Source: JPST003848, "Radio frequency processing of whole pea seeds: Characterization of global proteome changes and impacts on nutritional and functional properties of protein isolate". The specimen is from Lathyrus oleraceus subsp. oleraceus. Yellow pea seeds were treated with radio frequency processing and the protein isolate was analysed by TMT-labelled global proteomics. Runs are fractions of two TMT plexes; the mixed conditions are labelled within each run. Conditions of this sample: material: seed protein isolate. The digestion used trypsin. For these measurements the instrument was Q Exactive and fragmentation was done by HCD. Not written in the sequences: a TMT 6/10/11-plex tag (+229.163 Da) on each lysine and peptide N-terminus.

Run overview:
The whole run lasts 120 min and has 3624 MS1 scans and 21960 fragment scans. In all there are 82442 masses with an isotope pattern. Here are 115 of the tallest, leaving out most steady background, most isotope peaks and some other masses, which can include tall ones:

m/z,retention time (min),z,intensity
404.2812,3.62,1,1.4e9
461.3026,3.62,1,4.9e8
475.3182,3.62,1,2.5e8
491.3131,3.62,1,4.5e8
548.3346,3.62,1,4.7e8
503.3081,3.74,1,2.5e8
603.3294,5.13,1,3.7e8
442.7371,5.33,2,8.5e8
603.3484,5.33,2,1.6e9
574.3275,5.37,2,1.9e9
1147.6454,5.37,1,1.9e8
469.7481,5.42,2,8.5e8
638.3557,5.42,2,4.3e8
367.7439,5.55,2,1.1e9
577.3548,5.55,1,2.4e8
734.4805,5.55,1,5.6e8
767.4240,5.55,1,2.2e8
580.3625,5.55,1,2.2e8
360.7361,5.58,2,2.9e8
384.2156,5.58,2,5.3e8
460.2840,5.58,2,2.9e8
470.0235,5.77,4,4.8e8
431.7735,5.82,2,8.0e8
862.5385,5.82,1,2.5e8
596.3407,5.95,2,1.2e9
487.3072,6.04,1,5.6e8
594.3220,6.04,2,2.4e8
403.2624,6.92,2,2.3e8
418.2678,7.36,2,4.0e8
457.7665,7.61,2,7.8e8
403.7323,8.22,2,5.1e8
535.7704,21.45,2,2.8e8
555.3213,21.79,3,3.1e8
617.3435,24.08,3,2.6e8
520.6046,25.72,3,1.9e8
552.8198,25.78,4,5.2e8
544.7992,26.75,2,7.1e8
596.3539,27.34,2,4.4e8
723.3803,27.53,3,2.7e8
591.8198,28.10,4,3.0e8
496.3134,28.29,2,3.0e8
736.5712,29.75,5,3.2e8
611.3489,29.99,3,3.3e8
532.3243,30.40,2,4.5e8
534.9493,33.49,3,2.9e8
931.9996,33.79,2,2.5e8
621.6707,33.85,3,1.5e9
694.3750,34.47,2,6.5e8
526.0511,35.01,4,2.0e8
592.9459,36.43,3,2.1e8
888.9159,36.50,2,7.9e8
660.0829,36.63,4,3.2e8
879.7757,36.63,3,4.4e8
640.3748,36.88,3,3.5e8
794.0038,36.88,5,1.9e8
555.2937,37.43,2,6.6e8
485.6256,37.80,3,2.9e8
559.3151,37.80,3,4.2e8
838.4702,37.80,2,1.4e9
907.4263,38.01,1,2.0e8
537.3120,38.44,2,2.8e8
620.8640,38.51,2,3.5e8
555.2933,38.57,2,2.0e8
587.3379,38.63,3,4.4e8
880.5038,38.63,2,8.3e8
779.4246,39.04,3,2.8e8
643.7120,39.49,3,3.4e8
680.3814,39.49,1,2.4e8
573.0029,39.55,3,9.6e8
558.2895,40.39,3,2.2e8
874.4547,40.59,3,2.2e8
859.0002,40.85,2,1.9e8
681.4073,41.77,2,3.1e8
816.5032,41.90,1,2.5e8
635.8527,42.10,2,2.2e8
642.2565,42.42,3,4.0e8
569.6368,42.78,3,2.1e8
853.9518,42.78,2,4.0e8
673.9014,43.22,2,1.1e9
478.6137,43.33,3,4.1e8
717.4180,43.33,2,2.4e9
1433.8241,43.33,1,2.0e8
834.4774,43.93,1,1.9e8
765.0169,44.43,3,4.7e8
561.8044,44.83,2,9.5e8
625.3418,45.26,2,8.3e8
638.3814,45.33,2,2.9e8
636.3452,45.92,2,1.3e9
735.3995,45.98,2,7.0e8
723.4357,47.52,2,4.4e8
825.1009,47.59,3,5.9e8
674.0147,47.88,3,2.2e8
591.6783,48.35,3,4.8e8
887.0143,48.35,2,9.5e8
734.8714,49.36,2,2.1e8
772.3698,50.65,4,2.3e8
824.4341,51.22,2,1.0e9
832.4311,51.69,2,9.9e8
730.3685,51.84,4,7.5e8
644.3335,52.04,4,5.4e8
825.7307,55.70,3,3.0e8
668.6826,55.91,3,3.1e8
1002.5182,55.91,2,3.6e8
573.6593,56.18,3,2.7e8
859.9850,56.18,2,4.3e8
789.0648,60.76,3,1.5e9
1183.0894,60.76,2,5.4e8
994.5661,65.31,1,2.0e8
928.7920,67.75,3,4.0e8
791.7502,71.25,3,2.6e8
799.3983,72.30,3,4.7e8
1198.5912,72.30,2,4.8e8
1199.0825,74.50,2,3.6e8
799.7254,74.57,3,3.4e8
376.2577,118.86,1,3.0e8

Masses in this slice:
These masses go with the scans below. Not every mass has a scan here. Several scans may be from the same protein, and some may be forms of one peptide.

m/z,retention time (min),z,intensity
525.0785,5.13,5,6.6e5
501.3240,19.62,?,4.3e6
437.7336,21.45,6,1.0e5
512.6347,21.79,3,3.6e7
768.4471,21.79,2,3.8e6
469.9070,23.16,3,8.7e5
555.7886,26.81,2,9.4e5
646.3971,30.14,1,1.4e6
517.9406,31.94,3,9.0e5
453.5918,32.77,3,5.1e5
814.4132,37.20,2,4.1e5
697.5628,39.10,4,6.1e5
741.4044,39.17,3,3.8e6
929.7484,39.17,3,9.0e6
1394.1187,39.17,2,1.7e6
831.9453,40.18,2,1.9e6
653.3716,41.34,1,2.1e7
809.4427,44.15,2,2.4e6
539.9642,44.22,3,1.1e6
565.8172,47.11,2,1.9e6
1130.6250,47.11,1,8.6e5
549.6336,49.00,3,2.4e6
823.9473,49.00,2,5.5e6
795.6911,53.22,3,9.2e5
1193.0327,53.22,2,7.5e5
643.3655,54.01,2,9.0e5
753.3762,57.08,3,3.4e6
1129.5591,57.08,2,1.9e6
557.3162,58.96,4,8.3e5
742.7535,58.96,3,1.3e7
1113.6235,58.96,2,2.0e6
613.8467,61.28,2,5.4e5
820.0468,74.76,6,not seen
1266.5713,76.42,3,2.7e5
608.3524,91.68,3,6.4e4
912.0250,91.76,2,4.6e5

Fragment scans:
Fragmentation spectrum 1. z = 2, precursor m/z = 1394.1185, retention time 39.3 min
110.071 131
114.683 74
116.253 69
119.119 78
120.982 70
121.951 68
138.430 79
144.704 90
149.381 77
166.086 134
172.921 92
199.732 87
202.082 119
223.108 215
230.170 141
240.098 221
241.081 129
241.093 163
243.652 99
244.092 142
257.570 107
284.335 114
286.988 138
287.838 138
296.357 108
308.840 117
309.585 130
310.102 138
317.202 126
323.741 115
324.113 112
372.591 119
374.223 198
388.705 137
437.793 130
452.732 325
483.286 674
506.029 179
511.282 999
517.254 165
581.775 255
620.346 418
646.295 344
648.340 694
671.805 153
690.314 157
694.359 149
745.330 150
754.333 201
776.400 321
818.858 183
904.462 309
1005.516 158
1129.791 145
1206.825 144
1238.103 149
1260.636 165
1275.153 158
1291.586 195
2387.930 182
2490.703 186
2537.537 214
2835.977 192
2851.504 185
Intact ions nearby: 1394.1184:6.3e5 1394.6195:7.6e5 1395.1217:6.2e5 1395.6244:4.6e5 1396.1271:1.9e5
Top candidate: SGHHQQEEESEEQNEGNSVLSGF - 0.99
Protein: Legumin J (LEGJ, P05692)
Assigned peaks: 166.086 is y1, 223.108 is y2, 317.202 is b1, 374.223 is b2, 511.282 is b3, 648.340 is b4, 776.400 is b5, 904.462 is b6, 1291.586 is b9, 754.333 is b11^2, 818.858 is b12^2, 745.330 is b11-18^2, 483.286 is a3, 620.346 is a4, 110.071 is immonium H, 230.170 is tag ion

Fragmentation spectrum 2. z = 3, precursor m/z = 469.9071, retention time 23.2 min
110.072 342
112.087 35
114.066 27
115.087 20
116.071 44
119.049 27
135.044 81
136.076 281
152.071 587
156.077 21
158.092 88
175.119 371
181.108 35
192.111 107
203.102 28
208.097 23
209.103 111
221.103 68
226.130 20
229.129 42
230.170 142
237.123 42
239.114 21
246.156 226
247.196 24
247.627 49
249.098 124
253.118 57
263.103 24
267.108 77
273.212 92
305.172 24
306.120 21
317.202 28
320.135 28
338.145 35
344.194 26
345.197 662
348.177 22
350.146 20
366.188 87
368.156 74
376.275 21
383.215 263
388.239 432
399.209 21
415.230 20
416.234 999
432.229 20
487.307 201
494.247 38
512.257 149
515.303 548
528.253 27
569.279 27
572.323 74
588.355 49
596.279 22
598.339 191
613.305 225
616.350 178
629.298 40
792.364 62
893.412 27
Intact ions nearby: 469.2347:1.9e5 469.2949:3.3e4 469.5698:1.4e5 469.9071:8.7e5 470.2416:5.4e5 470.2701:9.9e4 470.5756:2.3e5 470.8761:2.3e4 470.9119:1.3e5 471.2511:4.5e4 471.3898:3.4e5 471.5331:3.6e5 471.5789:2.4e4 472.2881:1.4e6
Top candidate: unassigned

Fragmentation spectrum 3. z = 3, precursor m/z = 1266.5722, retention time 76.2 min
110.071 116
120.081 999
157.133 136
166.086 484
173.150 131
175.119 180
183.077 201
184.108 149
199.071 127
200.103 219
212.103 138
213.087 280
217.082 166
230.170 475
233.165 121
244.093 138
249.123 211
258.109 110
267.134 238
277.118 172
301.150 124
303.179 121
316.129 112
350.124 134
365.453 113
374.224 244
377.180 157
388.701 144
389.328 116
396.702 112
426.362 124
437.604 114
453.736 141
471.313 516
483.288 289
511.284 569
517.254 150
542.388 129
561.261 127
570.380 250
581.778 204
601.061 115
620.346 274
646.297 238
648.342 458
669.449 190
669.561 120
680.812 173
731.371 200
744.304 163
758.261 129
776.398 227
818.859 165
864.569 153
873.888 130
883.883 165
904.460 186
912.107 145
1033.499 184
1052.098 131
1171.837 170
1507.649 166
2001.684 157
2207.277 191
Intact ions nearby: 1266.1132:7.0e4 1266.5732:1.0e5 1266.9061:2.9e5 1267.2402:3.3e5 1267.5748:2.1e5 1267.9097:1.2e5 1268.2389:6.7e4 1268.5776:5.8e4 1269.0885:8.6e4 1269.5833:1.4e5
Compared with scan 1, this peptide measures about 1010.47 Da heavier. Shared peaks include that scan's b2, b3, b4, b5, b6, b12^2 and y1.
Top candidate: SGHHQQEEESEEQNEGNSVLSGFSSEFLAQTF - 0.90
Protein: Legumin J (LEGJ, P05692)
Assigned peaks: 166.086 is y1, 267.134 is y2, 374.224 is b2, 511.284 is b3, 648.342 is b4, 776.398 is b5, 388.701 is b5^2, 904.460 is b6, 1033.499 is b7, 517.254 is b7^2, 581.778 is b8^2, 646.297 is b9^2, 1507.649 is b11, 818.859 is b12^2, 249.123 is y2-18, 377.180 is y3-18, 680.812 is b10-18^2, 873.888 is b13-18^2, 483.288 is a3, 620.346 is a4, 199.071 is internal ES-18, 200.103 is internal AQ, 217.082 is internal ES, 244.093 is internal NE, 258.109 is internal QE, 277.118 is internal EF, 301.150 is internal NSV, 110.071 is immonium H, 120.081 is immonium F, 230.170 is tag ion

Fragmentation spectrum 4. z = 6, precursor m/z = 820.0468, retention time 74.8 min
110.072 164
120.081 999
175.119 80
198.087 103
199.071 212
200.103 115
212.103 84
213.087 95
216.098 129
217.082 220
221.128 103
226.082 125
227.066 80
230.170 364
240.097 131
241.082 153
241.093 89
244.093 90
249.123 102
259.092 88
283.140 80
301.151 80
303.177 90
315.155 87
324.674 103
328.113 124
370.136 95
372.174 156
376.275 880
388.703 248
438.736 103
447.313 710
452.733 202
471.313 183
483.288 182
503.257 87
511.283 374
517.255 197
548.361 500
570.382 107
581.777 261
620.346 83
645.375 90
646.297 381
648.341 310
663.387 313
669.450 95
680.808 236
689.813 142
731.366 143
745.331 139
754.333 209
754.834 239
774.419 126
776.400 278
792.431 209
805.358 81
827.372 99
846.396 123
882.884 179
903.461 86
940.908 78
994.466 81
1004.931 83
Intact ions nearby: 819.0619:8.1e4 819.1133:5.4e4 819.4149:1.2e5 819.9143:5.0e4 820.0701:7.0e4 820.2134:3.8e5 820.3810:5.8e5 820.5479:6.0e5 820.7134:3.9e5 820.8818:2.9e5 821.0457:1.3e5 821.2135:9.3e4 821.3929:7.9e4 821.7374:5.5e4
Relative to scan 3, this peptide measures about 1117.54 Da heavier. Recurring here: scan 3's b3, b4, b5, b5^2, b7^2, b8^2 and b9^2.
Top candidate: SGHHQQEEESEEQNEGNSVLSGFSSEFLAQTFNTEEDTAK - 0.90
Protein: Legumin J (LEGJ, P05692)
Assigned peaks: 376.275 is y1, 447.313 is y2, 548.361 is y3, 663.387 is y4, 792.431 is y5, 511.283 is b3, 648.341 is b4, 324.674 is b4^2, 776.400 is b5, 388.703 is b5^2, 452.733 is b6^2, 517.255 is b7^2, 581.777 is b8^2, 646.297 is b9^2, 689.813 is b10^2, 754.333 is b11^2, 882.884 is b13^2, 645.375 is y4-18, 774.419 is y5-18, 903.461 is y6-18, 680.808 is b10-18^2, 745.331 is b11-18^2, 483.288 is a3, 620.346 is a4, 198.087 is internal NT-18, 199.071 is internal ES-18, 200.103 is internal AQ, 216.098 is internal NT, 217.082 is internal ES, 221.128 is internal TF-28, 226.082 is internal NE-18, 241.082 is internal EE-18, 244.093 is internal NE, 249.123 is internal TF, 259.092 is internal EE, 283.140 is internal NSV-18, 301.151 is internal NSV, 110.072 is immonium H, 120.081 is immonium F, 230.170 is tag ion, 754.834 is b11^2 M+1

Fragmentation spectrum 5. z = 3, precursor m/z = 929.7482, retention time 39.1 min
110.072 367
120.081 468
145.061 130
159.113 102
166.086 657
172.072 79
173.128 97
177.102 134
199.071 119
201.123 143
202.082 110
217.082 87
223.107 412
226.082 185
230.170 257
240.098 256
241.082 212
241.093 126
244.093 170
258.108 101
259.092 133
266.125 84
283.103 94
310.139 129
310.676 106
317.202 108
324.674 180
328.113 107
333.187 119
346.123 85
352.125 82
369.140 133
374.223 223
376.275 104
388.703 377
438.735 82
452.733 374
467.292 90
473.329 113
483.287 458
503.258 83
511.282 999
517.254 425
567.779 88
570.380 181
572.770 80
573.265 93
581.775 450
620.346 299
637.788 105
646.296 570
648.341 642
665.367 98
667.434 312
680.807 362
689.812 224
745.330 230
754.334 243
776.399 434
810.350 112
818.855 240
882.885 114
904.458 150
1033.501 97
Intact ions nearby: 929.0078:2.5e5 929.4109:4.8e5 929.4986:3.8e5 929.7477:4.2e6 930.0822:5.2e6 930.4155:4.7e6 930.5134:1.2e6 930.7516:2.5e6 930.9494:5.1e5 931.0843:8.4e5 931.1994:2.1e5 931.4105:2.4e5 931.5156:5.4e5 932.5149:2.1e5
Same neutral mass as scan 1, in a different charge state and at about the same time. The peaks in common include that scan's b3, b4, b5, b6, b11^2, b12^2, y1 and y2.
Top candidate: SGHHQQEEESEEQNEGNSVLSGF - 0.99
Protein: Legumin J (LEGJ, P05692)
Assigned peaks: 166.086 is y1, 223.107 is y2, 310.139 is y3, 317.202 is b1, 374.223 is b2, 511.282 is b3, 648.341 is b4, 324.674 is b4^2, 776.399 is b5, 388.703 is b5^2, 904.458 is b6, 452.733 is b6^2, 1033.501 is b7, 517.254 is b7^2, 581.775 is b8^2, 646.296 is b9^2, 689.812 is b10^2, 754.334 is b11^2, 818.855 is b12^2, 882.885 is b13^2, 572.770 is b8-18^2, 573.265 is b8-17^2, 637.788 is b9-17^2, 680.807 is b10-18^2, 745.330 is b11-18^2, 483.287 is a3, 620.346 is a4, 145.061 is internal SG, 172.072 is internal GN, 173.128 is internal LS-28, 199.071 is internal ES-18, 201.123 is internal LS, 202.082 is internal NS, 217.082 is internal ES, 226.082 is internal NE-18, 240.098 is internal QE-18, 241.082 is internal EE-18, 244.093 is internal NE, 258.108 is internal QE, 259.092 is internal EE, 266.125 is internal HQ, 328.113 is internal EES-18, 346.123 is internal EES, 110.072 is immonium H, 120.081 is immonium F, 230.170 is tag ion

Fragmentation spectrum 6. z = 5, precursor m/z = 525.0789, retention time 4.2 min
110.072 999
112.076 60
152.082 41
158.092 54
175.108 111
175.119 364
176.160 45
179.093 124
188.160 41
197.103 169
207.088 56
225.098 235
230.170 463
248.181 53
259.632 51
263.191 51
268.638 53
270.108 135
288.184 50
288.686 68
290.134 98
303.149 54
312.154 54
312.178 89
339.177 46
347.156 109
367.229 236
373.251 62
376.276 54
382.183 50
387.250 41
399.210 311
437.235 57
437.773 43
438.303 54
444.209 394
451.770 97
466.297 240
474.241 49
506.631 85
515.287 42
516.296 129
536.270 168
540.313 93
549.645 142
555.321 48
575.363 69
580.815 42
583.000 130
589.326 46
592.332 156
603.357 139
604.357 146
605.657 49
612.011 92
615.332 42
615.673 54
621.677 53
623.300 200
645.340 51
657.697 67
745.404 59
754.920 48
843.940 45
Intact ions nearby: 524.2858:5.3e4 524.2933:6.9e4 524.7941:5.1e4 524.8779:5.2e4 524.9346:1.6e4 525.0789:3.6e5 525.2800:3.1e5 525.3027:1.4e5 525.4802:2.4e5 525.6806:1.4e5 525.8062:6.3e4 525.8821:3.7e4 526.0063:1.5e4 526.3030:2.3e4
Top candidate: GKEEEEKEQSHSHSHR - 0.99
Protein: Legumin J (LEGJ, P05692)
Assigned peaks: 175.119 is y1, 312.178 is y2, 399.210 is y3, 536.270 is y4, 268.638 is y4^2, 623.300 is y5, 312.154 is y5^2, 387.250 is b3^2, 451.770 is b4^2, 516.296 is b5^2, 580.815 is b6^2, 506.631 is b7^3, 549.645 is b8^3, 592.332 is b9^3, 158.092 is y1-17, 382.183 is y3-17, 259.632 is y4-18^2, 303.149 is y5-18^2, 197.103 is internal SH-28, 207.088 is internal SH-18, 225.098 is internal SH, 110.072 is immonium H, 230.170 is tag ion

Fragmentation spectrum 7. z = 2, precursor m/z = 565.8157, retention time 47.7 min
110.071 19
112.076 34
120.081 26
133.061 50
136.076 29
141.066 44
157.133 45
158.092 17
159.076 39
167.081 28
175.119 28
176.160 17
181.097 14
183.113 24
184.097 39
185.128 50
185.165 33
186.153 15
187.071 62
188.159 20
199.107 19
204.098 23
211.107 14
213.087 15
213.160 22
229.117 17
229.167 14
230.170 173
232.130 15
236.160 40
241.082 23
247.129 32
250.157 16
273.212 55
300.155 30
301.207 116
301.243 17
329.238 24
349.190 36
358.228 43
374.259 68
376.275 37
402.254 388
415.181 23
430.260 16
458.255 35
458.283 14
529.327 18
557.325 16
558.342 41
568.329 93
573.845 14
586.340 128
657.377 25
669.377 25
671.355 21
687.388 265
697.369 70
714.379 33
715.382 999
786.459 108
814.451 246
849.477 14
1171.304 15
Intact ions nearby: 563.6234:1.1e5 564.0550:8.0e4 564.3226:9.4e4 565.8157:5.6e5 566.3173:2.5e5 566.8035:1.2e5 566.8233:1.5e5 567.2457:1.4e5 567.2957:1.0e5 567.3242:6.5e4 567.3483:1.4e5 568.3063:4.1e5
Top candidate: ATPSEVLAN - 0.99
Protein: Legumin J (LEGJ, P05692)
Assigned peaks: 133.061 is y1, 204.098 is y2, 301.207 is b1, 402.254 is b2, 586.340 is b4, 715.382 is b5, 814.451 is b6, 187.071 is y2-17, 300.155 is y3-17, 568.329 is b4-18, 697.369 is b5-18, 273.212 is a1, 374.259 is a2, 558.342 is a4, 687.388 is a5, 786.459 is a6, 157.133 is internal LA-28, 181.097 is internal TP-18, 185.128 is internal LA, 185.165 is internal VL-28, 199.107 is internal TP, 211.107 is internal EV-18, 213.160 is internal VL, 229.117 is internal EV, 415.181 is internal TPSE, 230.170 is tag ion

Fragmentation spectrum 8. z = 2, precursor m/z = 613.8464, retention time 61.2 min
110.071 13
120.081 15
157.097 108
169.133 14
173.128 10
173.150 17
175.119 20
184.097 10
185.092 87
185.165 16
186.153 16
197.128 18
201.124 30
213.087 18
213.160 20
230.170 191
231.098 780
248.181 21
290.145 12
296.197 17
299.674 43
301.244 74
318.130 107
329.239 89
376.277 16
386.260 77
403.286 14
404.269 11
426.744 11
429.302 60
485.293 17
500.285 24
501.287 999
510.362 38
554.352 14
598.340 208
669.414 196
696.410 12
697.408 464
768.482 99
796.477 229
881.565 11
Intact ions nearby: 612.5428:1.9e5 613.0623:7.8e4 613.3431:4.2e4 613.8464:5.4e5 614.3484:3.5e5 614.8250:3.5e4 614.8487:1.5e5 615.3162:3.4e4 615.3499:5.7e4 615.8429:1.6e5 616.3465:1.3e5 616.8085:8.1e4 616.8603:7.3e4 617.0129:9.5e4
Top candidate: VGDPVVISPD - 0.99
Protein: thioredoxin-dependent peroxiredoxin (KIW84_072235, A0A9D4ZWX1)
Assigned peaks: 231.098 is y2, 318.130 is y3, 329.239 is b1, 386.260 is b2, 501.287 is b3, 598.340 is b4, 697.408 is b5, 796.477 is b6, 213.087 is y2-18, 301.244 is a1, 669.414 is a5, 768.482 is a6, 157.097 is internal SP-28, 169.133 is internal PV-28, 173.128 is internal IS-28, 185.092 is internal SP, 185.165 is internal VI-28, 197.128 is internal PV, 201.124 is internal IS, 213.160 is internal VI, 296.197 is internal PVV, 230.170 is tag ion

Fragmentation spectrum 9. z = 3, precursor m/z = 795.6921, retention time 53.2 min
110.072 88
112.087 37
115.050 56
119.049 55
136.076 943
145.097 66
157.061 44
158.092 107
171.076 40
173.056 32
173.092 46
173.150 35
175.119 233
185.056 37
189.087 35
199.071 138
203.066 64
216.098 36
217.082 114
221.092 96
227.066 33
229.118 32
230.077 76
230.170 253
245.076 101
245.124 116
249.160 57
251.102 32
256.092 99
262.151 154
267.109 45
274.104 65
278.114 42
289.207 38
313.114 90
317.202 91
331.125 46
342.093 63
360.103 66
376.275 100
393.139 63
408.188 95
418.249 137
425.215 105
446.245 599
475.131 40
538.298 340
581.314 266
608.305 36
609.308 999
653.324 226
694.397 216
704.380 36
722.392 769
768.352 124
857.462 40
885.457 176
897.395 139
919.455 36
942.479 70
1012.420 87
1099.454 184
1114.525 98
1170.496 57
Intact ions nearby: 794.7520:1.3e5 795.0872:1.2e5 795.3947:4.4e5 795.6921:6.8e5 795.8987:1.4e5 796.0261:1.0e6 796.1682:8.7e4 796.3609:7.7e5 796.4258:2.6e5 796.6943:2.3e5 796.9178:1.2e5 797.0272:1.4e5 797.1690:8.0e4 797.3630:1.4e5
Top candidate: SEYLYGGDTASDEDDLYSR - 0.99
Protein: 26S proteasome regulatory subunit 6B homolog (KIW84_054213, A0A9D4WV34)
Assigned peaks: 175.119 is y1, 262.151 is y2, 425.215 is y3, 538.298 is y4, 653.324 is y5, 768.352 is y6, 897.395 is y7, 1012.420 is y8, 1099.454 is y9, 1170.496 is y10, 317.202 is b1, 446.245 is b2, 609.308 is b3, 722.392 is b4, 885.457 is b5, 942.479 is b6, 1114.525 is b8, 158.092 is y1-17, 245.124 is y2-17, 408.188 is y3-17, 704.380 is b4-18, 289.207 is a1, 418.249 is a2, 581.314 is a3, 694.397 is a4, 857.462 is a5, 115.050 is internal GG, 145.097 is internal TA-28, 173.056 is internal GD, 173.092 is internal TA, 185.056 is internal SD-18, 189.087 is internal DT-28, 199.071 is internal DT-18, 203.066 is internal SD, 217.082 is internal DT, 221.092 is internal YG, 227.066 is internal DE-18, 229.118 is internal DL, 230.077 is internal GGD, 245.076 is internal DE, 251.102 is internal YS, 256.092 is internal GDT-18, 274.104 is internal GDT, 278.114 is internal YGG, 331.125 is internal GGDT, 342.093 is internal DED-18, 360.103 is internal DED, 393.139 is internal YGGD, 475.131 is internal DEDD, 112.087 is immonium R-17, 136.076 is immonium Y, 230.170 is tag ion

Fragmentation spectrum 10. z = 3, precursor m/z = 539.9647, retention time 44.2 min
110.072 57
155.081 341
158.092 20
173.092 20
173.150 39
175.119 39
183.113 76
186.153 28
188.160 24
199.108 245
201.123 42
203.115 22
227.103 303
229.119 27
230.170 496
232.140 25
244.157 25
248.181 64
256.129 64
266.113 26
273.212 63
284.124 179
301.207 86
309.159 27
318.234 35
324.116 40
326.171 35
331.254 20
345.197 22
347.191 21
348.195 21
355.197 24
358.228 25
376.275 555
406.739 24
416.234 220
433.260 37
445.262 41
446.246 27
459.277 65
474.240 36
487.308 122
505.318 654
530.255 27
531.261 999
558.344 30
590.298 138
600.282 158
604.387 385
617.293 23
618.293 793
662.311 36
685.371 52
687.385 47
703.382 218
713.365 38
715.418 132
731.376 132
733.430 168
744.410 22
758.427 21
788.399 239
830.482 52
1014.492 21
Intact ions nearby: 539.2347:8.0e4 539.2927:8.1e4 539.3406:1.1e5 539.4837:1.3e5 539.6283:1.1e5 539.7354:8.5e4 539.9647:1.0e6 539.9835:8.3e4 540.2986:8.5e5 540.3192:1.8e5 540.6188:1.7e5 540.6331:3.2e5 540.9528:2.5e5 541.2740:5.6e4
Top candidate: ADDSIGPEVEK - 0.99
Protein: Phosphoglycerate kinase (KIW84_010283, A0A9D5B9J8)
Assigned peaks: 376.275 is y1, 505.318 is y2, 604.387 is y3, 733.430 is y4, 830.482 is y5, 301.207 is b1, 416.234 is b2, 531.261 is b3, 618.293 is b4, 731.376 is b5, 788.399 is b6, 1014.492 is b8, 487.308 is y2-18, 244.157 is y2-18^2, 715.418 is y4-18, 406.739 is y5-18^2, 600.282 is b4-18, 713.365 is b5-18, 273.212 is a1, 590.298 is a4, 703.382 is a5, 155.081 is internal GP, 183.113 is internal SI-18, 199.108 is internal PE-28, 201.123 is internal SI, 227.103 is internal PE, 229.119 is internal EV, 266.113 is internal GPE-18, 284.124 is internal GPE, 326.171 is internal PEV, 355.197 is internal SIGP, 230.170 is tag ion

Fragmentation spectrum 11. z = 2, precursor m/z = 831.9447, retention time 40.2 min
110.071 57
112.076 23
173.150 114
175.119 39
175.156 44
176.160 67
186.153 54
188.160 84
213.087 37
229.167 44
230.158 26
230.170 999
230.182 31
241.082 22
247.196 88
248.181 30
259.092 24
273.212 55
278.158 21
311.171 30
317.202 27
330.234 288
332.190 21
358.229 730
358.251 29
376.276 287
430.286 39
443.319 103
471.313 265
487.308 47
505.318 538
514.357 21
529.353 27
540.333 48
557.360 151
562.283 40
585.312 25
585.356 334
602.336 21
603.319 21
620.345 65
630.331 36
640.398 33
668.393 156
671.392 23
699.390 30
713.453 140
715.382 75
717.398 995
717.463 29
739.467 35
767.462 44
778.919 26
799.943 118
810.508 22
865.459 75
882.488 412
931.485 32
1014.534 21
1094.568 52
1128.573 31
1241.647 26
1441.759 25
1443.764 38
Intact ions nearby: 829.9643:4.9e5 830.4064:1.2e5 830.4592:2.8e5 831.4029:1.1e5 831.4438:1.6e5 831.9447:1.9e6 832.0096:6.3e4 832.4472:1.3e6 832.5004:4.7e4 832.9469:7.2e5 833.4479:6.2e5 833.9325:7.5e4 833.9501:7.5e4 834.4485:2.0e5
Top candidate: QLNM[+15.9949]VDPDEK - 0.99
Protein: thioredoxin-dependent peroxiredoxin (KIW84_072235, A0A9D4ZWX1)
Assigned peaks: 376.276 is y1, 505.318 is y2, 620.345 is y3, 717.398 is y4, 931.485 is y6, 358.229 is b1, 471.313 is b2, 585.356 is b3, 487.308 is y2-18, 602.336 is y3-18, 603.319 is y3-17, 699.390 is y4-18, 1014.534 is y7-64, 1128.573 is y8-64, 668.393 is b4-64, 767.462 is b5-64, 882.488 is b6-64, 1094.568 is b8-64, 330.234 is a1, 443.319 is a2, 557.360 is a3, 799.943 is precursor-64^2, 213.087 is internal DP, 230.170 is tag ion

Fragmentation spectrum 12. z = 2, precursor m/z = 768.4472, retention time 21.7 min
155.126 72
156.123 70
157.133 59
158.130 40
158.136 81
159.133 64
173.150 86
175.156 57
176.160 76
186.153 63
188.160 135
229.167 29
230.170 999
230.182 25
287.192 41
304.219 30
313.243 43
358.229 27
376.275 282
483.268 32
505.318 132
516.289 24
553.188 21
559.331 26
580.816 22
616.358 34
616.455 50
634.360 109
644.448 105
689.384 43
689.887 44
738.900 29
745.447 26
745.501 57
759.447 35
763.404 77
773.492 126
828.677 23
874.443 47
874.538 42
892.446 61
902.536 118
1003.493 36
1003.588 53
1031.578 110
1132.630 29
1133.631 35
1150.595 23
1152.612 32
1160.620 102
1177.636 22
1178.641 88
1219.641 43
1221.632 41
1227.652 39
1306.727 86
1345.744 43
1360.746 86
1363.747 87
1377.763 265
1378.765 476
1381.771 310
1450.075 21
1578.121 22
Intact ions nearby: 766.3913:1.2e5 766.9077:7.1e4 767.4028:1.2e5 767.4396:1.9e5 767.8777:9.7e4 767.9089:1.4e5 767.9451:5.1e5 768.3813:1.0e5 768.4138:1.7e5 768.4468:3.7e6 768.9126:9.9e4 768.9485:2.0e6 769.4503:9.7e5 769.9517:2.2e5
Top candidate: GKEEEEK - 0.98
Protein: Legumin J (LEGJ, P05692)
Assigned peaks: 376.275 is y1, 505.318 is y2, 634.360 is y3, 763.404 is y4, 892.446 is y5, 287.192 is b1, 644.448 is b2, 773.492 is b3, 902.536 is b4, 1031.578 is b5, 516.289 is b5^2, 1160.620 is b6, 580.816 is b6^2, 874.443 is y5-18, 616.455 is a2, 745.501 is a3, 874.538 is a4, 1003.588 is a5, 1132.630 is a6, 759.447 is precursor-18^2, 230.170 is tag ion, 1133.631 is a6 M+1

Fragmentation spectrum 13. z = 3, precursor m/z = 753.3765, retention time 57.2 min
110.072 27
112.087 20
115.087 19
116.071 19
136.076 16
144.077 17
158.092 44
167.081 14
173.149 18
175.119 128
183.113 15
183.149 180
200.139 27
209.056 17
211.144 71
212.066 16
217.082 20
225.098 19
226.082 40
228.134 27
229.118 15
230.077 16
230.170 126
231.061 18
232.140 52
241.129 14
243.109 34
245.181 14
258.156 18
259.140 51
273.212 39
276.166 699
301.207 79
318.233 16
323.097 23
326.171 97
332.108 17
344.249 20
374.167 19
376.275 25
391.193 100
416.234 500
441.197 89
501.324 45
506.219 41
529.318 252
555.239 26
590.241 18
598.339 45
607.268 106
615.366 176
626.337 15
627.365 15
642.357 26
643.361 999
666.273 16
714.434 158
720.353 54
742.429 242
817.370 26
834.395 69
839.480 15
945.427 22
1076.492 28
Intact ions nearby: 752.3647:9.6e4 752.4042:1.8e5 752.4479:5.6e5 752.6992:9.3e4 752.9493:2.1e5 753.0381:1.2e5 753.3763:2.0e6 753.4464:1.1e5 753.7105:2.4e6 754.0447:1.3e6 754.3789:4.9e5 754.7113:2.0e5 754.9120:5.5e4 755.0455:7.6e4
Top candidate: ADLNVPLDDNQNITDDTR - 0.99
Protein: Phosphoglycerate kinase (KIW84_010283, A0A9D5B9J8)
Assigned peaks: 175.119 is y1, 276.166 is y2, 391.193 is y3, 506.219 is y4, 607.268 is y5, 720.353 is y6, 834.395 is y7, 1076.492 is y9, 301.207 is b1, 416.234 is b2, 529.318 is b3, 643.361 is b4, 742.429 is b5, 839.480 is b6, 158.092 is y1-17, 258.156 is y2-18, 259.140 is y2-17, 374.167 is y3-17, 590.241 is y5-17, 817.370 is y7-17, 945.427 is y8-17, 626.337 is b4-17, 273.212 is a1, 501.324 is a3, 615.366 is a4, 714.434 is a5, 183.149 is internal PL-28, 200.139 is internal LN-28, 211.144 is internal PL, 217.082 is internal TD, 228.134 is internal LN, 229.118 is internal DL, 230.077 is internal DN, 231.061 is internal DD, 243.109 is internal NQ, 326.171 is internal PLD, 332.108 is internal TDD, 441.197 is internal PLDD, 555.239 is internal PLDDN, 112.087 is immonium R-17, 230.170 is tag ion

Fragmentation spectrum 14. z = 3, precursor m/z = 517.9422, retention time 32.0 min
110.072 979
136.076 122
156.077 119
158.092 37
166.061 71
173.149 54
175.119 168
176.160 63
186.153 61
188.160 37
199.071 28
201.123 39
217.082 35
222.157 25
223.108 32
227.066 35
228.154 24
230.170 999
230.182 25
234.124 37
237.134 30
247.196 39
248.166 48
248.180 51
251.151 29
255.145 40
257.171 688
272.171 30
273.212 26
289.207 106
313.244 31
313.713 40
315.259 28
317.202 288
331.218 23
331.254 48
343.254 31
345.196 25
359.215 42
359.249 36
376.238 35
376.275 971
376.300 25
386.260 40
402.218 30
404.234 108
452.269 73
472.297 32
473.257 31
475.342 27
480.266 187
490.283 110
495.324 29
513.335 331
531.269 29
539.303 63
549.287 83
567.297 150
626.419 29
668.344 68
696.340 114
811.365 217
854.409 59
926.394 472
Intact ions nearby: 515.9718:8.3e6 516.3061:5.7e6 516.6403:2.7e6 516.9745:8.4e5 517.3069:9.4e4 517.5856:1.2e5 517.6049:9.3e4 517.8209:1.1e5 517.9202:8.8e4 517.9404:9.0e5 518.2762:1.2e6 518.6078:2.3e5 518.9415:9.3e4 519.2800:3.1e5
Top candidate: SYSEDDIHK - 0.99
Protein: YTH domain-containing family protein (KIW84_071686, A0A9D4VL77)
Assigned peaks: 376.275 is y1, 513.335 is y2, 257.171 is y2^2, 626.419 is y3, 313.713 is y3^2, 317.202 is b1, 480.266 is b2, 567.297 is b3, 696.340 is b4, 811.365 is b5, 926.394 is b6, 359.249 is y1-17, 495.324 is y2-18, 549.287 is b3-18, 289.207 is a1, 452.269 is a2, 539.303 is a3, 668.344 is a4, 199.071 is internal SE-18, 217.082 is internal SE, 251.151 is internal IH, 110.072 is immonium H, 136.076 is immonium Y, 230.170 is tag ion

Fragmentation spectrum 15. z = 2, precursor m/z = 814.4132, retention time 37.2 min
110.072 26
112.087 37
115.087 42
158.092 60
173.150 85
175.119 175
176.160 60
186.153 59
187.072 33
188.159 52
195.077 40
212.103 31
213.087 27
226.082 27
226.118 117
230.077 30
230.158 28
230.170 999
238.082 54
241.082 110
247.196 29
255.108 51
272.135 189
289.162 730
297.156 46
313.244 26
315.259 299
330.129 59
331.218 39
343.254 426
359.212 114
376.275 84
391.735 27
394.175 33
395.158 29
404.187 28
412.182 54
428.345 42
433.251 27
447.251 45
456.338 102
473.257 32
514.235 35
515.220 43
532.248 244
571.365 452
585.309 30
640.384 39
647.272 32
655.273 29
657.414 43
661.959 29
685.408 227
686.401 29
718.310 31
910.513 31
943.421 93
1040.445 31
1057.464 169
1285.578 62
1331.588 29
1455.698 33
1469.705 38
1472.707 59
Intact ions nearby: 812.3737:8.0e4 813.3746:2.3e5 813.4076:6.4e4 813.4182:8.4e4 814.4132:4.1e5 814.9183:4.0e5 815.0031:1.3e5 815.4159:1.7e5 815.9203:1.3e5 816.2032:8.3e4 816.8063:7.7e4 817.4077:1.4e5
Top candidate: LIDNPQADQDNR - 0.99
Protein: TOM1-like protein 2 (KIW84_032041, A0A9D5B1P8)
Assigned peaks: 175.119 is y1, 289.162 is y2, 404.187 is y3, 532.248 is y4, 647.272 is y5, 718.310 is y6, 943.421 is y8, 1057.464 is y9, 1285.578 is y11, 343.254 is b1, 456.338 is b2, 571.365 is b3, 685.408 is b4, 910.513 is b6, 158.092 is y1-17, 272.135 is y2-17, 514.235 is y4-18, 515.220 is y4-17, 1040.445 is y9-17, 315.259 is a1, 428.345 is a2, 657.414 is a4, 187.072 is internal AD, 212.103 is internal NP, 226.118 is internal PQ, 230.077 is internal DN, 297.156 is internal PQA, 412.182 is internal PQAD, 112.087 is immonium R-17, 230.170 is tag ion

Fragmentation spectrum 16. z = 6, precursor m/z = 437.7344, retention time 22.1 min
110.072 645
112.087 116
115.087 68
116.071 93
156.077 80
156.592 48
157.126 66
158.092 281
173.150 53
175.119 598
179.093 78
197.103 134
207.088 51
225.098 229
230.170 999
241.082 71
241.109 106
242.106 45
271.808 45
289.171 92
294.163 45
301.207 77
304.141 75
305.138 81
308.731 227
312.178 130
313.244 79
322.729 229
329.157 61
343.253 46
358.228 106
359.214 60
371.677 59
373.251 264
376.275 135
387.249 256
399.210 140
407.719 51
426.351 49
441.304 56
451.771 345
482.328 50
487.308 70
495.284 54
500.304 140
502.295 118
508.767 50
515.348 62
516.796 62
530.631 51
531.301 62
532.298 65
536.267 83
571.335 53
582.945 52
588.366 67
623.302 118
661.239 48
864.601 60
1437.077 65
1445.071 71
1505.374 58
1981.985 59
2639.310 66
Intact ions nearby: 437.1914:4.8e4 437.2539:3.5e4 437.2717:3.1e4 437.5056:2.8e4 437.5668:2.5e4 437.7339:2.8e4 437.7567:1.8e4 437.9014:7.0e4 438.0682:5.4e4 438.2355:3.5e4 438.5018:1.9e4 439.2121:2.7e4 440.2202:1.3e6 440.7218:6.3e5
Same neutral mass as scan 6, in a different charge state, but 18 min later. Recurring here: that scan's b3^2, b4^2, y1, y2, y3, y4 and y5.
Top candidate: GKEEEEKEQSHSHSHR - 0.99
Protein: Legumin J (LEGJ, P05692)
Assigned peaks: 175.119 is y1, 312.178 is y2, 156.592 is y2^2, 399.210 is y3, 536.267 is y4, 623.302 is y5, 322.729 is b2^2, 387.249 is b3^2, 451.771 is b4^2, 158.092 is y1-17, 371.677 is y6-18^2, 110.072 is immonium H, 112.087 is immonium R-17, 230.170 is tag ion

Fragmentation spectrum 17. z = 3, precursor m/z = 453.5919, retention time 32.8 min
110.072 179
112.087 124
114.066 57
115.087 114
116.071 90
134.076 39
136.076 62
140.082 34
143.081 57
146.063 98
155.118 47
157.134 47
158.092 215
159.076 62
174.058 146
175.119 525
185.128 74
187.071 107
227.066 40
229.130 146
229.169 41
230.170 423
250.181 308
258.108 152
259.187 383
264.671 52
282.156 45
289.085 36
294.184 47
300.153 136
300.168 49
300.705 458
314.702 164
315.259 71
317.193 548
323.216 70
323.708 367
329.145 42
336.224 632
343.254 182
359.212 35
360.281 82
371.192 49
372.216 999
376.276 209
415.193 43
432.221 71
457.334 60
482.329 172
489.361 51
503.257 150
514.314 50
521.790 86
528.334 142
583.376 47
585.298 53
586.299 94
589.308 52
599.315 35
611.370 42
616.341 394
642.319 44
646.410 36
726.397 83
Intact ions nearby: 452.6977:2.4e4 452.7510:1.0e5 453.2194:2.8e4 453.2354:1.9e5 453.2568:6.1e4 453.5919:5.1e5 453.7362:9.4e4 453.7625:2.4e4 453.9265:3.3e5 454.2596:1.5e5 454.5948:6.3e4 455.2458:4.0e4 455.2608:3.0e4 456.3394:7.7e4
Top candidate: IREN[+0.9840]IADAAR - 0.99
Protein: Legumin J (LEGJ, P05692)
Assigned peaks: 175.119 is y1, 317.193 is y3, 432.221 is y4, 503.257 is y5, 616.341 is y6, 343.254 is b1, 250.181 is b2^2, 314.702 is b3^2, 372.216 is b4^2, 521.790 is b7^2, 158.092 is y1-17, 229.130 is y2-17, 300.168 is y3-17, 415.193 is y4-17, 599.315 is y6-17, 482.329 is b2-17, 611.370 is b3-17, 726.397 is b4-17, 315.259 is a1, 115.087 is internal AA-28, 143.081 is internal AA, 157.134 is internal IA-28, 159.076 is internal AD-28, 185.128 is internal IA, 187.071 is internal AD, 258.108 is internal ADA, 300.153 is internal N[+0.9840]IA, 329.145 is internal ADAA, 371.192 is internal IADA, 112.087 is immonium R-17, 230.170 is tag ion

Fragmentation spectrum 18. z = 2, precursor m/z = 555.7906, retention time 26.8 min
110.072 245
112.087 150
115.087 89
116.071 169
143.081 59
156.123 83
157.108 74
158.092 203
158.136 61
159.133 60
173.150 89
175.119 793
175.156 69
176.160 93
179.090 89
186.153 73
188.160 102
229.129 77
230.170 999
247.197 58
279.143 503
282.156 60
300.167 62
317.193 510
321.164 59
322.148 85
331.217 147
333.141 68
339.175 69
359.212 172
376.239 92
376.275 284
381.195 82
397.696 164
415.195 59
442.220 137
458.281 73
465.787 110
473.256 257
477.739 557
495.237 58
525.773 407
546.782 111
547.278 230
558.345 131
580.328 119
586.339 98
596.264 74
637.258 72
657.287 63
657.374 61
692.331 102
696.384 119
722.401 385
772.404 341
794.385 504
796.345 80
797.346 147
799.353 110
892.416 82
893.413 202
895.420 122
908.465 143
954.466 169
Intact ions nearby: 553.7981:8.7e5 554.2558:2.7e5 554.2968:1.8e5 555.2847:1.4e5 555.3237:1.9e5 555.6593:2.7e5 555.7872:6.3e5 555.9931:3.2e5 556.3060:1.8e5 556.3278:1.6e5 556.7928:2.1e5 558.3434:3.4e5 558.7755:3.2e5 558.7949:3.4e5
Top candidate: unidentified

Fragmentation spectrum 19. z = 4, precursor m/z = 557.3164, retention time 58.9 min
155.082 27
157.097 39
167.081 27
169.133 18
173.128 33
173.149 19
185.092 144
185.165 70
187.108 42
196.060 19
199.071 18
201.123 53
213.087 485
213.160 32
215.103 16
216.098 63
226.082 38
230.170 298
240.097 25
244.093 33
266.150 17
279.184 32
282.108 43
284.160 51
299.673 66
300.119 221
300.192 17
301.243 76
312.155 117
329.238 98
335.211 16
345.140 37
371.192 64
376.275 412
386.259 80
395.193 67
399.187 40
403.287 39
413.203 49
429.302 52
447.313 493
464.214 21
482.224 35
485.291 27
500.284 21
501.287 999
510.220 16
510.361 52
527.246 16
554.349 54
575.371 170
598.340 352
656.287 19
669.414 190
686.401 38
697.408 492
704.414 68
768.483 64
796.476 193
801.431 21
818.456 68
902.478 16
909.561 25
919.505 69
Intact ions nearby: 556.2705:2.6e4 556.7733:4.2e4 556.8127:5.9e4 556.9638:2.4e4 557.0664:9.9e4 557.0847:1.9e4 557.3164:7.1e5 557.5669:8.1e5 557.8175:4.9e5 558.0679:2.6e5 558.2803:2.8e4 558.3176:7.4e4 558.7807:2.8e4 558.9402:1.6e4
Relative to scan 8, the neutral mass is about 999.56 Da heavier. Shared peaks include that scan's b1, b2, b3, b4, b5 and b6.
Top candidate: VGDPVVISPDVTNEQAK - 0.99
Protein: thioredoxin-dependent peroxiredoxin (KIW84_072235, A0A9D4ZWX1)
Assigned peaks: 376.275 is y1, 447.313 is y2, 575.371 is y3, 704.414 is y4, 818.456 is y5, 919.505 is y6, 329.238 is b1, 386.259 is b2, 501.287 is b3, 598.340 is b4, 697.408 is b5, 796.476 is b6, 909.561 is b7, 429.302 is y2-18, 686.401 is y4-18, 801.431 is y5-17, 902.478 is y6-17, 301.243 is a1, 669.414 is a5, 768.483 is a6, 157.097 is internal SP-28, 167.081 is internal SP-18, 173.128 is internal IS-28, 185.092 is internal SP, 185.165 is internal VI-28, 187.108 is internal DV-28, 201.123 is internal IS, 213.087 is internal DP, 213.160 is internal VI, 215.103 is internal DV, 216.098 is internal TN, 226.082 is internal NE-18, 244.093 is internal NE, 282.108 is internal SPD-18, 300.119 is internal SPD, 300.192 is internal VIS, 312.155 is internal DPV, 345.140 is internal TNE, 399.187 is internal SPDV, 413.203 is internal ISPD, 527.246 is internal PDVTN, 656.287 is internal PDVTNE, 230.170 is tag ion

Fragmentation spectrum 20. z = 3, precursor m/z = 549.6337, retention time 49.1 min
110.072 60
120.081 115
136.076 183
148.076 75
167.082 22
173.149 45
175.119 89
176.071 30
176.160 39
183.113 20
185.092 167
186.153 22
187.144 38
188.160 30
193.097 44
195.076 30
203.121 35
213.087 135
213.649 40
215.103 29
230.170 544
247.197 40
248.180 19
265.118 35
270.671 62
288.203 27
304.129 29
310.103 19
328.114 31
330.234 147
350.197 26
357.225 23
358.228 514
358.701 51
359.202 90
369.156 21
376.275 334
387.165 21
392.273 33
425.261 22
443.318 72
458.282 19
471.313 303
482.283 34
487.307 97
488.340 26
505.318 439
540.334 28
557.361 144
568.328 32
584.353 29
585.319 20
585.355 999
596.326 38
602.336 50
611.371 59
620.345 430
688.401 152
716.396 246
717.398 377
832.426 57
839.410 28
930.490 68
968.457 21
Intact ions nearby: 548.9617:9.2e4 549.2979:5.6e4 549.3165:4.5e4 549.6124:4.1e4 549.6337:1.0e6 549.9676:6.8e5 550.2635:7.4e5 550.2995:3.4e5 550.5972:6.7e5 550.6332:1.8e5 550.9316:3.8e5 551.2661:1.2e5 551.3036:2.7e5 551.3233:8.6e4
Relative to scan 11, the neutral mass is about 16.00 Da lighter. Recurring here: that scan's b1, b2, b3, y1, y2, y3 and y4.
Top candidate: QLNMVDPDEK - 0.99
Protein: thioredoxin-dependent peroxiredoxin (KIW84_072235, A0A9D4ZWX1)
Assigned peaks: 376.275 is y1, 505.318 is y2, 620.345 is y3, 717.398 is y4, 359.202 is y4^2, 832.426 is y5, 358.228 is b1, 471.313 is b2, 585.355 is b3, 716.396 is b4, 930.490 is b6, 487.307 is y2-18, 602.336 is y3-18, 350.197 is y4-18^2, 568.328 is b3-17, 330.234 is a1, 443.318 is a2, 557.361 is a3, 688.401 is a4, 185.092 is internal DP-28, 213.087 is internal DP, 215.103 is internal VD, 328.114 is internal DPD, 230.170 is tag ion

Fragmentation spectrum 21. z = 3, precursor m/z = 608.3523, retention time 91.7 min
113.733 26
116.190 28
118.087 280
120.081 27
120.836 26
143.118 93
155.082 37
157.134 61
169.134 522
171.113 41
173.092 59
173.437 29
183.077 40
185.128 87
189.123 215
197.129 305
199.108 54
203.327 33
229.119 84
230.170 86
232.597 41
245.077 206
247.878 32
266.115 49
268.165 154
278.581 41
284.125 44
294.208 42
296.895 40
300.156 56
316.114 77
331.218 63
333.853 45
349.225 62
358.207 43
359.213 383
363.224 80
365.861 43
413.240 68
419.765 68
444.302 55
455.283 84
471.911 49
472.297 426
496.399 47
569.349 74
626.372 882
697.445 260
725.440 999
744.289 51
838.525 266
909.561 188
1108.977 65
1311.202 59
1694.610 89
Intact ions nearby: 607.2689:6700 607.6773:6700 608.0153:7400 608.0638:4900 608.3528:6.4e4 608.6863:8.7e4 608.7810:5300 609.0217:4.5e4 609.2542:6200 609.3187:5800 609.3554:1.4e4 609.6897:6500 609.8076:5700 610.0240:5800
Top candidate: ELPGVLALDEATPVAV - 0.99
Protein: Phosphoglycerate kinase (KIW84_010283, A0A9D5B9J8)
Assigned peaks: 118.087 is y1, 189.123 is y2, 359.213 is b1, 472.297 is b2, 569.349 is b3, 626.372 is b4, 725.440 is b5, 838.525 is b6, 909.561 is b7, 171.113 is y2-18, 331.218 is a1, 444.302 is a2, 697.445 is a5, 155.082 is internal PG, 157.134 is internal LA-28, 169.134 is internal PV-28, 173.092 is internal AT, 185.128 is internal LA, 197.129 is internal PV, 199.108 is internal TP, 229.119 is internal LD, 245.077 is internal DE, 268.165 is internal LPG, 300.156 is internal ALD, 316.114 is internal DEA, 413.240 is internal LALD, 230.170 is tag ion

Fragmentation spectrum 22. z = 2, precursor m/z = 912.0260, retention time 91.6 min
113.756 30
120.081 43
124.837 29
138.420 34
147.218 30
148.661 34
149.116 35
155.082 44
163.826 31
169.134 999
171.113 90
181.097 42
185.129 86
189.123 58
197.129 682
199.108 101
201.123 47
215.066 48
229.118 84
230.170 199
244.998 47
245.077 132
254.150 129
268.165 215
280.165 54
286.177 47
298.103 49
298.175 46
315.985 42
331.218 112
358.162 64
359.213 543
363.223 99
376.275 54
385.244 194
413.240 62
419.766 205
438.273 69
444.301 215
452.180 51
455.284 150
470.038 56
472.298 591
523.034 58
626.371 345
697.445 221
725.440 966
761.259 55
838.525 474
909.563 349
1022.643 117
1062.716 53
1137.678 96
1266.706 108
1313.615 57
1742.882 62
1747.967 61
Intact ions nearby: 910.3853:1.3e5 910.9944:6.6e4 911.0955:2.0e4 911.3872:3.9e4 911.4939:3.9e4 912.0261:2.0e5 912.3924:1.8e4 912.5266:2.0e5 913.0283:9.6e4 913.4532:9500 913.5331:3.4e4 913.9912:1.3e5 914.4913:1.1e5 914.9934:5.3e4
The same neutral mass as scan 21, at another charge and at about the same time. The peaks in common include that scan's b1, b2, b4, b5, b6, b7 and y2.
Top candidate: ELPGVLALDEATPVAV - 0.99
Protein: Phosphoglycerate kinase (KIW84_010283, A0A9D5B9J8)
Assigned peaks: 189.123 is y2, 385.244 is y4, 359.213 is b1, 472.298 is b2, 626.371 is b4, 725.440 is b5, 838.525 is b6, 909.563 is b7, 1022.643 is b8, 1137.678 is b9, 1266.706 is b10, 171.113 is y2-18, 331.218 is a1, 444.301 is a2, 697.445 is a5, 155.082 is internal PG, 169.134 is internal PV-28, 181.097 is internal TP-18, 185.129 is internal LA, 197.129 is internal PV, 199.108 is internal TP, 201.123 is internal LD-28, 229.118 is internal LD, 245.077 is internal DE, 254.150 is internal PGV, 268.165 is internal LPG, 280.165 is internal TPV-18, 298.175 is internal TPV, 358.162 is internal LDE, 413.240 is internal LALD, 438.273 is internal PGVLA, 230.170 is tag ion

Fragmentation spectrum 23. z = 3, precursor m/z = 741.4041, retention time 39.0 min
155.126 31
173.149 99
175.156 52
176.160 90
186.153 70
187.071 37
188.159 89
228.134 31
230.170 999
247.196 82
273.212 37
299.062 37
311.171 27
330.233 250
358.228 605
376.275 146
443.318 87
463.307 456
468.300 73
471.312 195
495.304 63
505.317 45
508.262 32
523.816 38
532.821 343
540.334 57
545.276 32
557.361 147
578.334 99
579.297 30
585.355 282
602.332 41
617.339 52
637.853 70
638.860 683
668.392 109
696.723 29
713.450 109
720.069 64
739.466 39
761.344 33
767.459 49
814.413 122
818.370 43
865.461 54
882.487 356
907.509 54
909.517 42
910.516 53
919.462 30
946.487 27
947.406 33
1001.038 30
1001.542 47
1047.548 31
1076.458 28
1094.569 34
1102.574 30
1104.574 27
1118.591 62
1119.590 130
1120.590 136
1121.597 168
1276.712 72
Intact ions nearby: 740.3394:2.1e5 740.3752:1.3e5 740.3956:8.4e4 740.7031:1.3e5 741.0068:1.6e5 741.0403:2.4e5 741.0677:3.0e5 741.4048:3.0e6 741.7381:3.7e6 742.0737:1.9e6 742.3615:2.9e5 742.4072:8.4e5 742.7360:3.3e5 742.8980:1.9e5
Against scan 11, this peptide measures about 559.32 Da heavier. Shared peaks include scan 11's b1, b2, b3 and y1. Moved by the same mass: scan 11's y4 to 1276.712 (y7 here).
Top candidate: QLNM[+15.9949]VDPDEKDSK - 0.99
Protein: thioredoxin-dependent peroxiredoxin (KIW84_072235, A0A9D4ZWX1)
Assigned peaks: 376.275 is y1, 463.307 is y2, 578.334 is y3, 468.300 is y4^2, 532.821 is y5^2, 1276.712 is y7, 638.860 is y7^2, 358.228 is b1, 471.312 is b2, 585.355 is b3, 946.487 is b6, 523.816 is y5-18^2, 668.392 is b4-64, 767.459 is b5-64, 882.487 is b6-64, 1094.569 is b8-64, 330.233 is a1, 443.318 is a2, 557.361 is a3, 720.069 is precursor-64^3, 228.134 is internal LN, 602.332 is internal DEK, 814.413 is internal PDEKD, 230.170 is tag ion

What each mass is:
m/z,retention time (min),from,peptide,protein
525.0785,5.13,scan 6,GKEEEEKEQSHSHSHR,LEGJ
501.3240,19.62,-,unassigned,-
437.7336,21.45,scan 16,GKEEEEKEQSHSHSHR,LEGJ
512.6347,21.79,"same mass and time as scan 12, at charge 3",GKEEEEK,LEGJ
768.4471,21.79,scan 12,GKEEEEK,LEGJ
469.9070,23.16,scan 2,unassigned,-
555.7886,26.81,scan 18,unassigned,-
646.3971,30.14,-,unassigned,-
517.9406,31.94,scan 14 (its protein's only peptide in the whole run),SYSEDDIHK,YTH domain-containing family protein (A0A9D4VL77) (rests on one peptide)
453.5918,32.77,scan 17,IREN[+0.9840]IADAAR,LEGJ
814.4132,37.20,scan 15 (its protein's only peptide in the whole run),LIDNPQADQDNR,TOM1-like protein 2 (A0A9D5B1P8) (rests on one peptide)
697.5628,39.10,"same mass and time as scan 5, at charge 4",SGHHQQEEESEEQNEGNSVLSGF,LEGJ
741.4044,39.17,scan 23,QLNM[+15.9949]VDPDEKDSK,thioredoxin-dependent peroxiredoxin (A0A9D4ZWX1)
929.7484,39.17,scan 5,SGHHQQEEESEEQNEGNSVLSGF,LEGJ
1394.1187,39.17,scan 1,SGHHQQEEESEEQNEGNSVLSGF,LEGJ
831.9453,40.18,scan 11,QLNM[+15.9949]VDPDEK,thioredoxin-dependent peroxiredoxin (A0A9D4ZWX1)
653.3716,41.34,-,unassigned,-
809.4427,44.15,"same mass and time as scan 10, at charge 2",ADDSIGPEVEK,Phosphoglycerate kinase (A0A9D5B9J8)
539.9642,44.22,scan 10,ADDSIGPEVEK,Phosphoglycerate kinase (A0A9D5B9J8)
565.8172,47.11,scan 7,ATPSEVLAN,LEGJ
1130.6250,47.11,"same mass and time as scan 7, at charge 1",ATPSEVLAN,LEGJ
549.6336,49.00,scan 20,QLNMVDPDEK,thioredoxin-dependent peroxiredoxin (A0A9D4ZWX1)
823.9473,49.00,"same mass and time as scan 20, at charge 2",QLNMVDPDEK,thioredoxin-dependent peroxiredoxin (A0A9D4ZWX1)
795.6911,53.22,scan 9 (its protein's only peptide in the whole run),SEYLYGGDTASDEDDLYSR,26S proteasome regulatory subunit 6B homolog (A0A9D4WV34) (rests on one peptide)
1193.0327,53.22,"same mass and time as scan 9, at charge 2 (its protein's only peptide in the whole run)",SEYLYGGDTASDEDDLYSR,26S proteasome regulatory subunit 6B homolog (A0A9D4WV34) (rests on one peptide)
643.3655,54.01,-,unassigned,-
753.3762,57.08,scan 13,ADLNVPLDDNQNITDDTR,Phosphoglycerate kinase (A0A9D5B9J8)
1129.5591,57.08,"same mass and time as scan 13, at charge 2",ADLNVPLDDNQNITDDTR,Phosphoglycerate kinase (A0A9D5B9J8)
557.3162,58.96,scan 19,VGDPVVISPDVTNEQAK,thioredoxin-dependent peroxiredoxin (A0A9D4ZWX1)
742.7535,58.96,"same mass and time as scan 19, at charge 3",VGDPVVISPDVTNEQAK,thioredoxin-dependent peroxiredoxin (A0A9D4ZWX1)
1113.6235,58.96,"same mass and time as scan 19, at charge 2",VGDPVVISPDVTNEQAK,thioredoxin-dependent peroxiredoxin (A0A9D4ZWX1)
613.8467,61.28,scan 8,VGDPVVISPD,thioredoxin-dependent peroxiredoxin (A0A9D4ZWX1)
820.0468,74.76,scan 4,SGHHQQEEESEEQNEGNSVLSGFSSEFLAQTFNTEEDTAK,LEGJ
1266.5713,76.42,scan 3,SGHHQQEEESEEQNEGNSVLSGFSSEFLAQTF,LEGJ
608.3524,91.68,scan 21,ELPGVLALDEATPVAV,Phosphoglycerate kinase (A0A9D5B9J8)
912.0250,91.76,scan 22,ELPGVLALDEATPVAV,Phosphoglycerate kinase (A0A9D5B9J8)

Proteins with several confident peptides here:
- Scans 1, 3, 4, 5, 6, 7, 12, 16 and 17: 7 peptides of Legumin J (LEGJ, P05692). These scans cover residues 218-257, 283-298, 333-342 and 464-472 of its 503 residues.
- Scans 8, 11, 19, 20 and 23: 4 peptides of thioredoxin-dependent peroxiredoxin (KIW84_072235, A0A9D4ZWX1). These scans cover residues 119-131 and 188-204 of its 228 residues.
- Scans 10, 13, 21 and 22: 3 peptides of Phosphoglycerate kinase (KIW84_010283, A0A9D5B9J8). These scans cover residues 98-115, 169-179 and 465-480 of its 480 residues.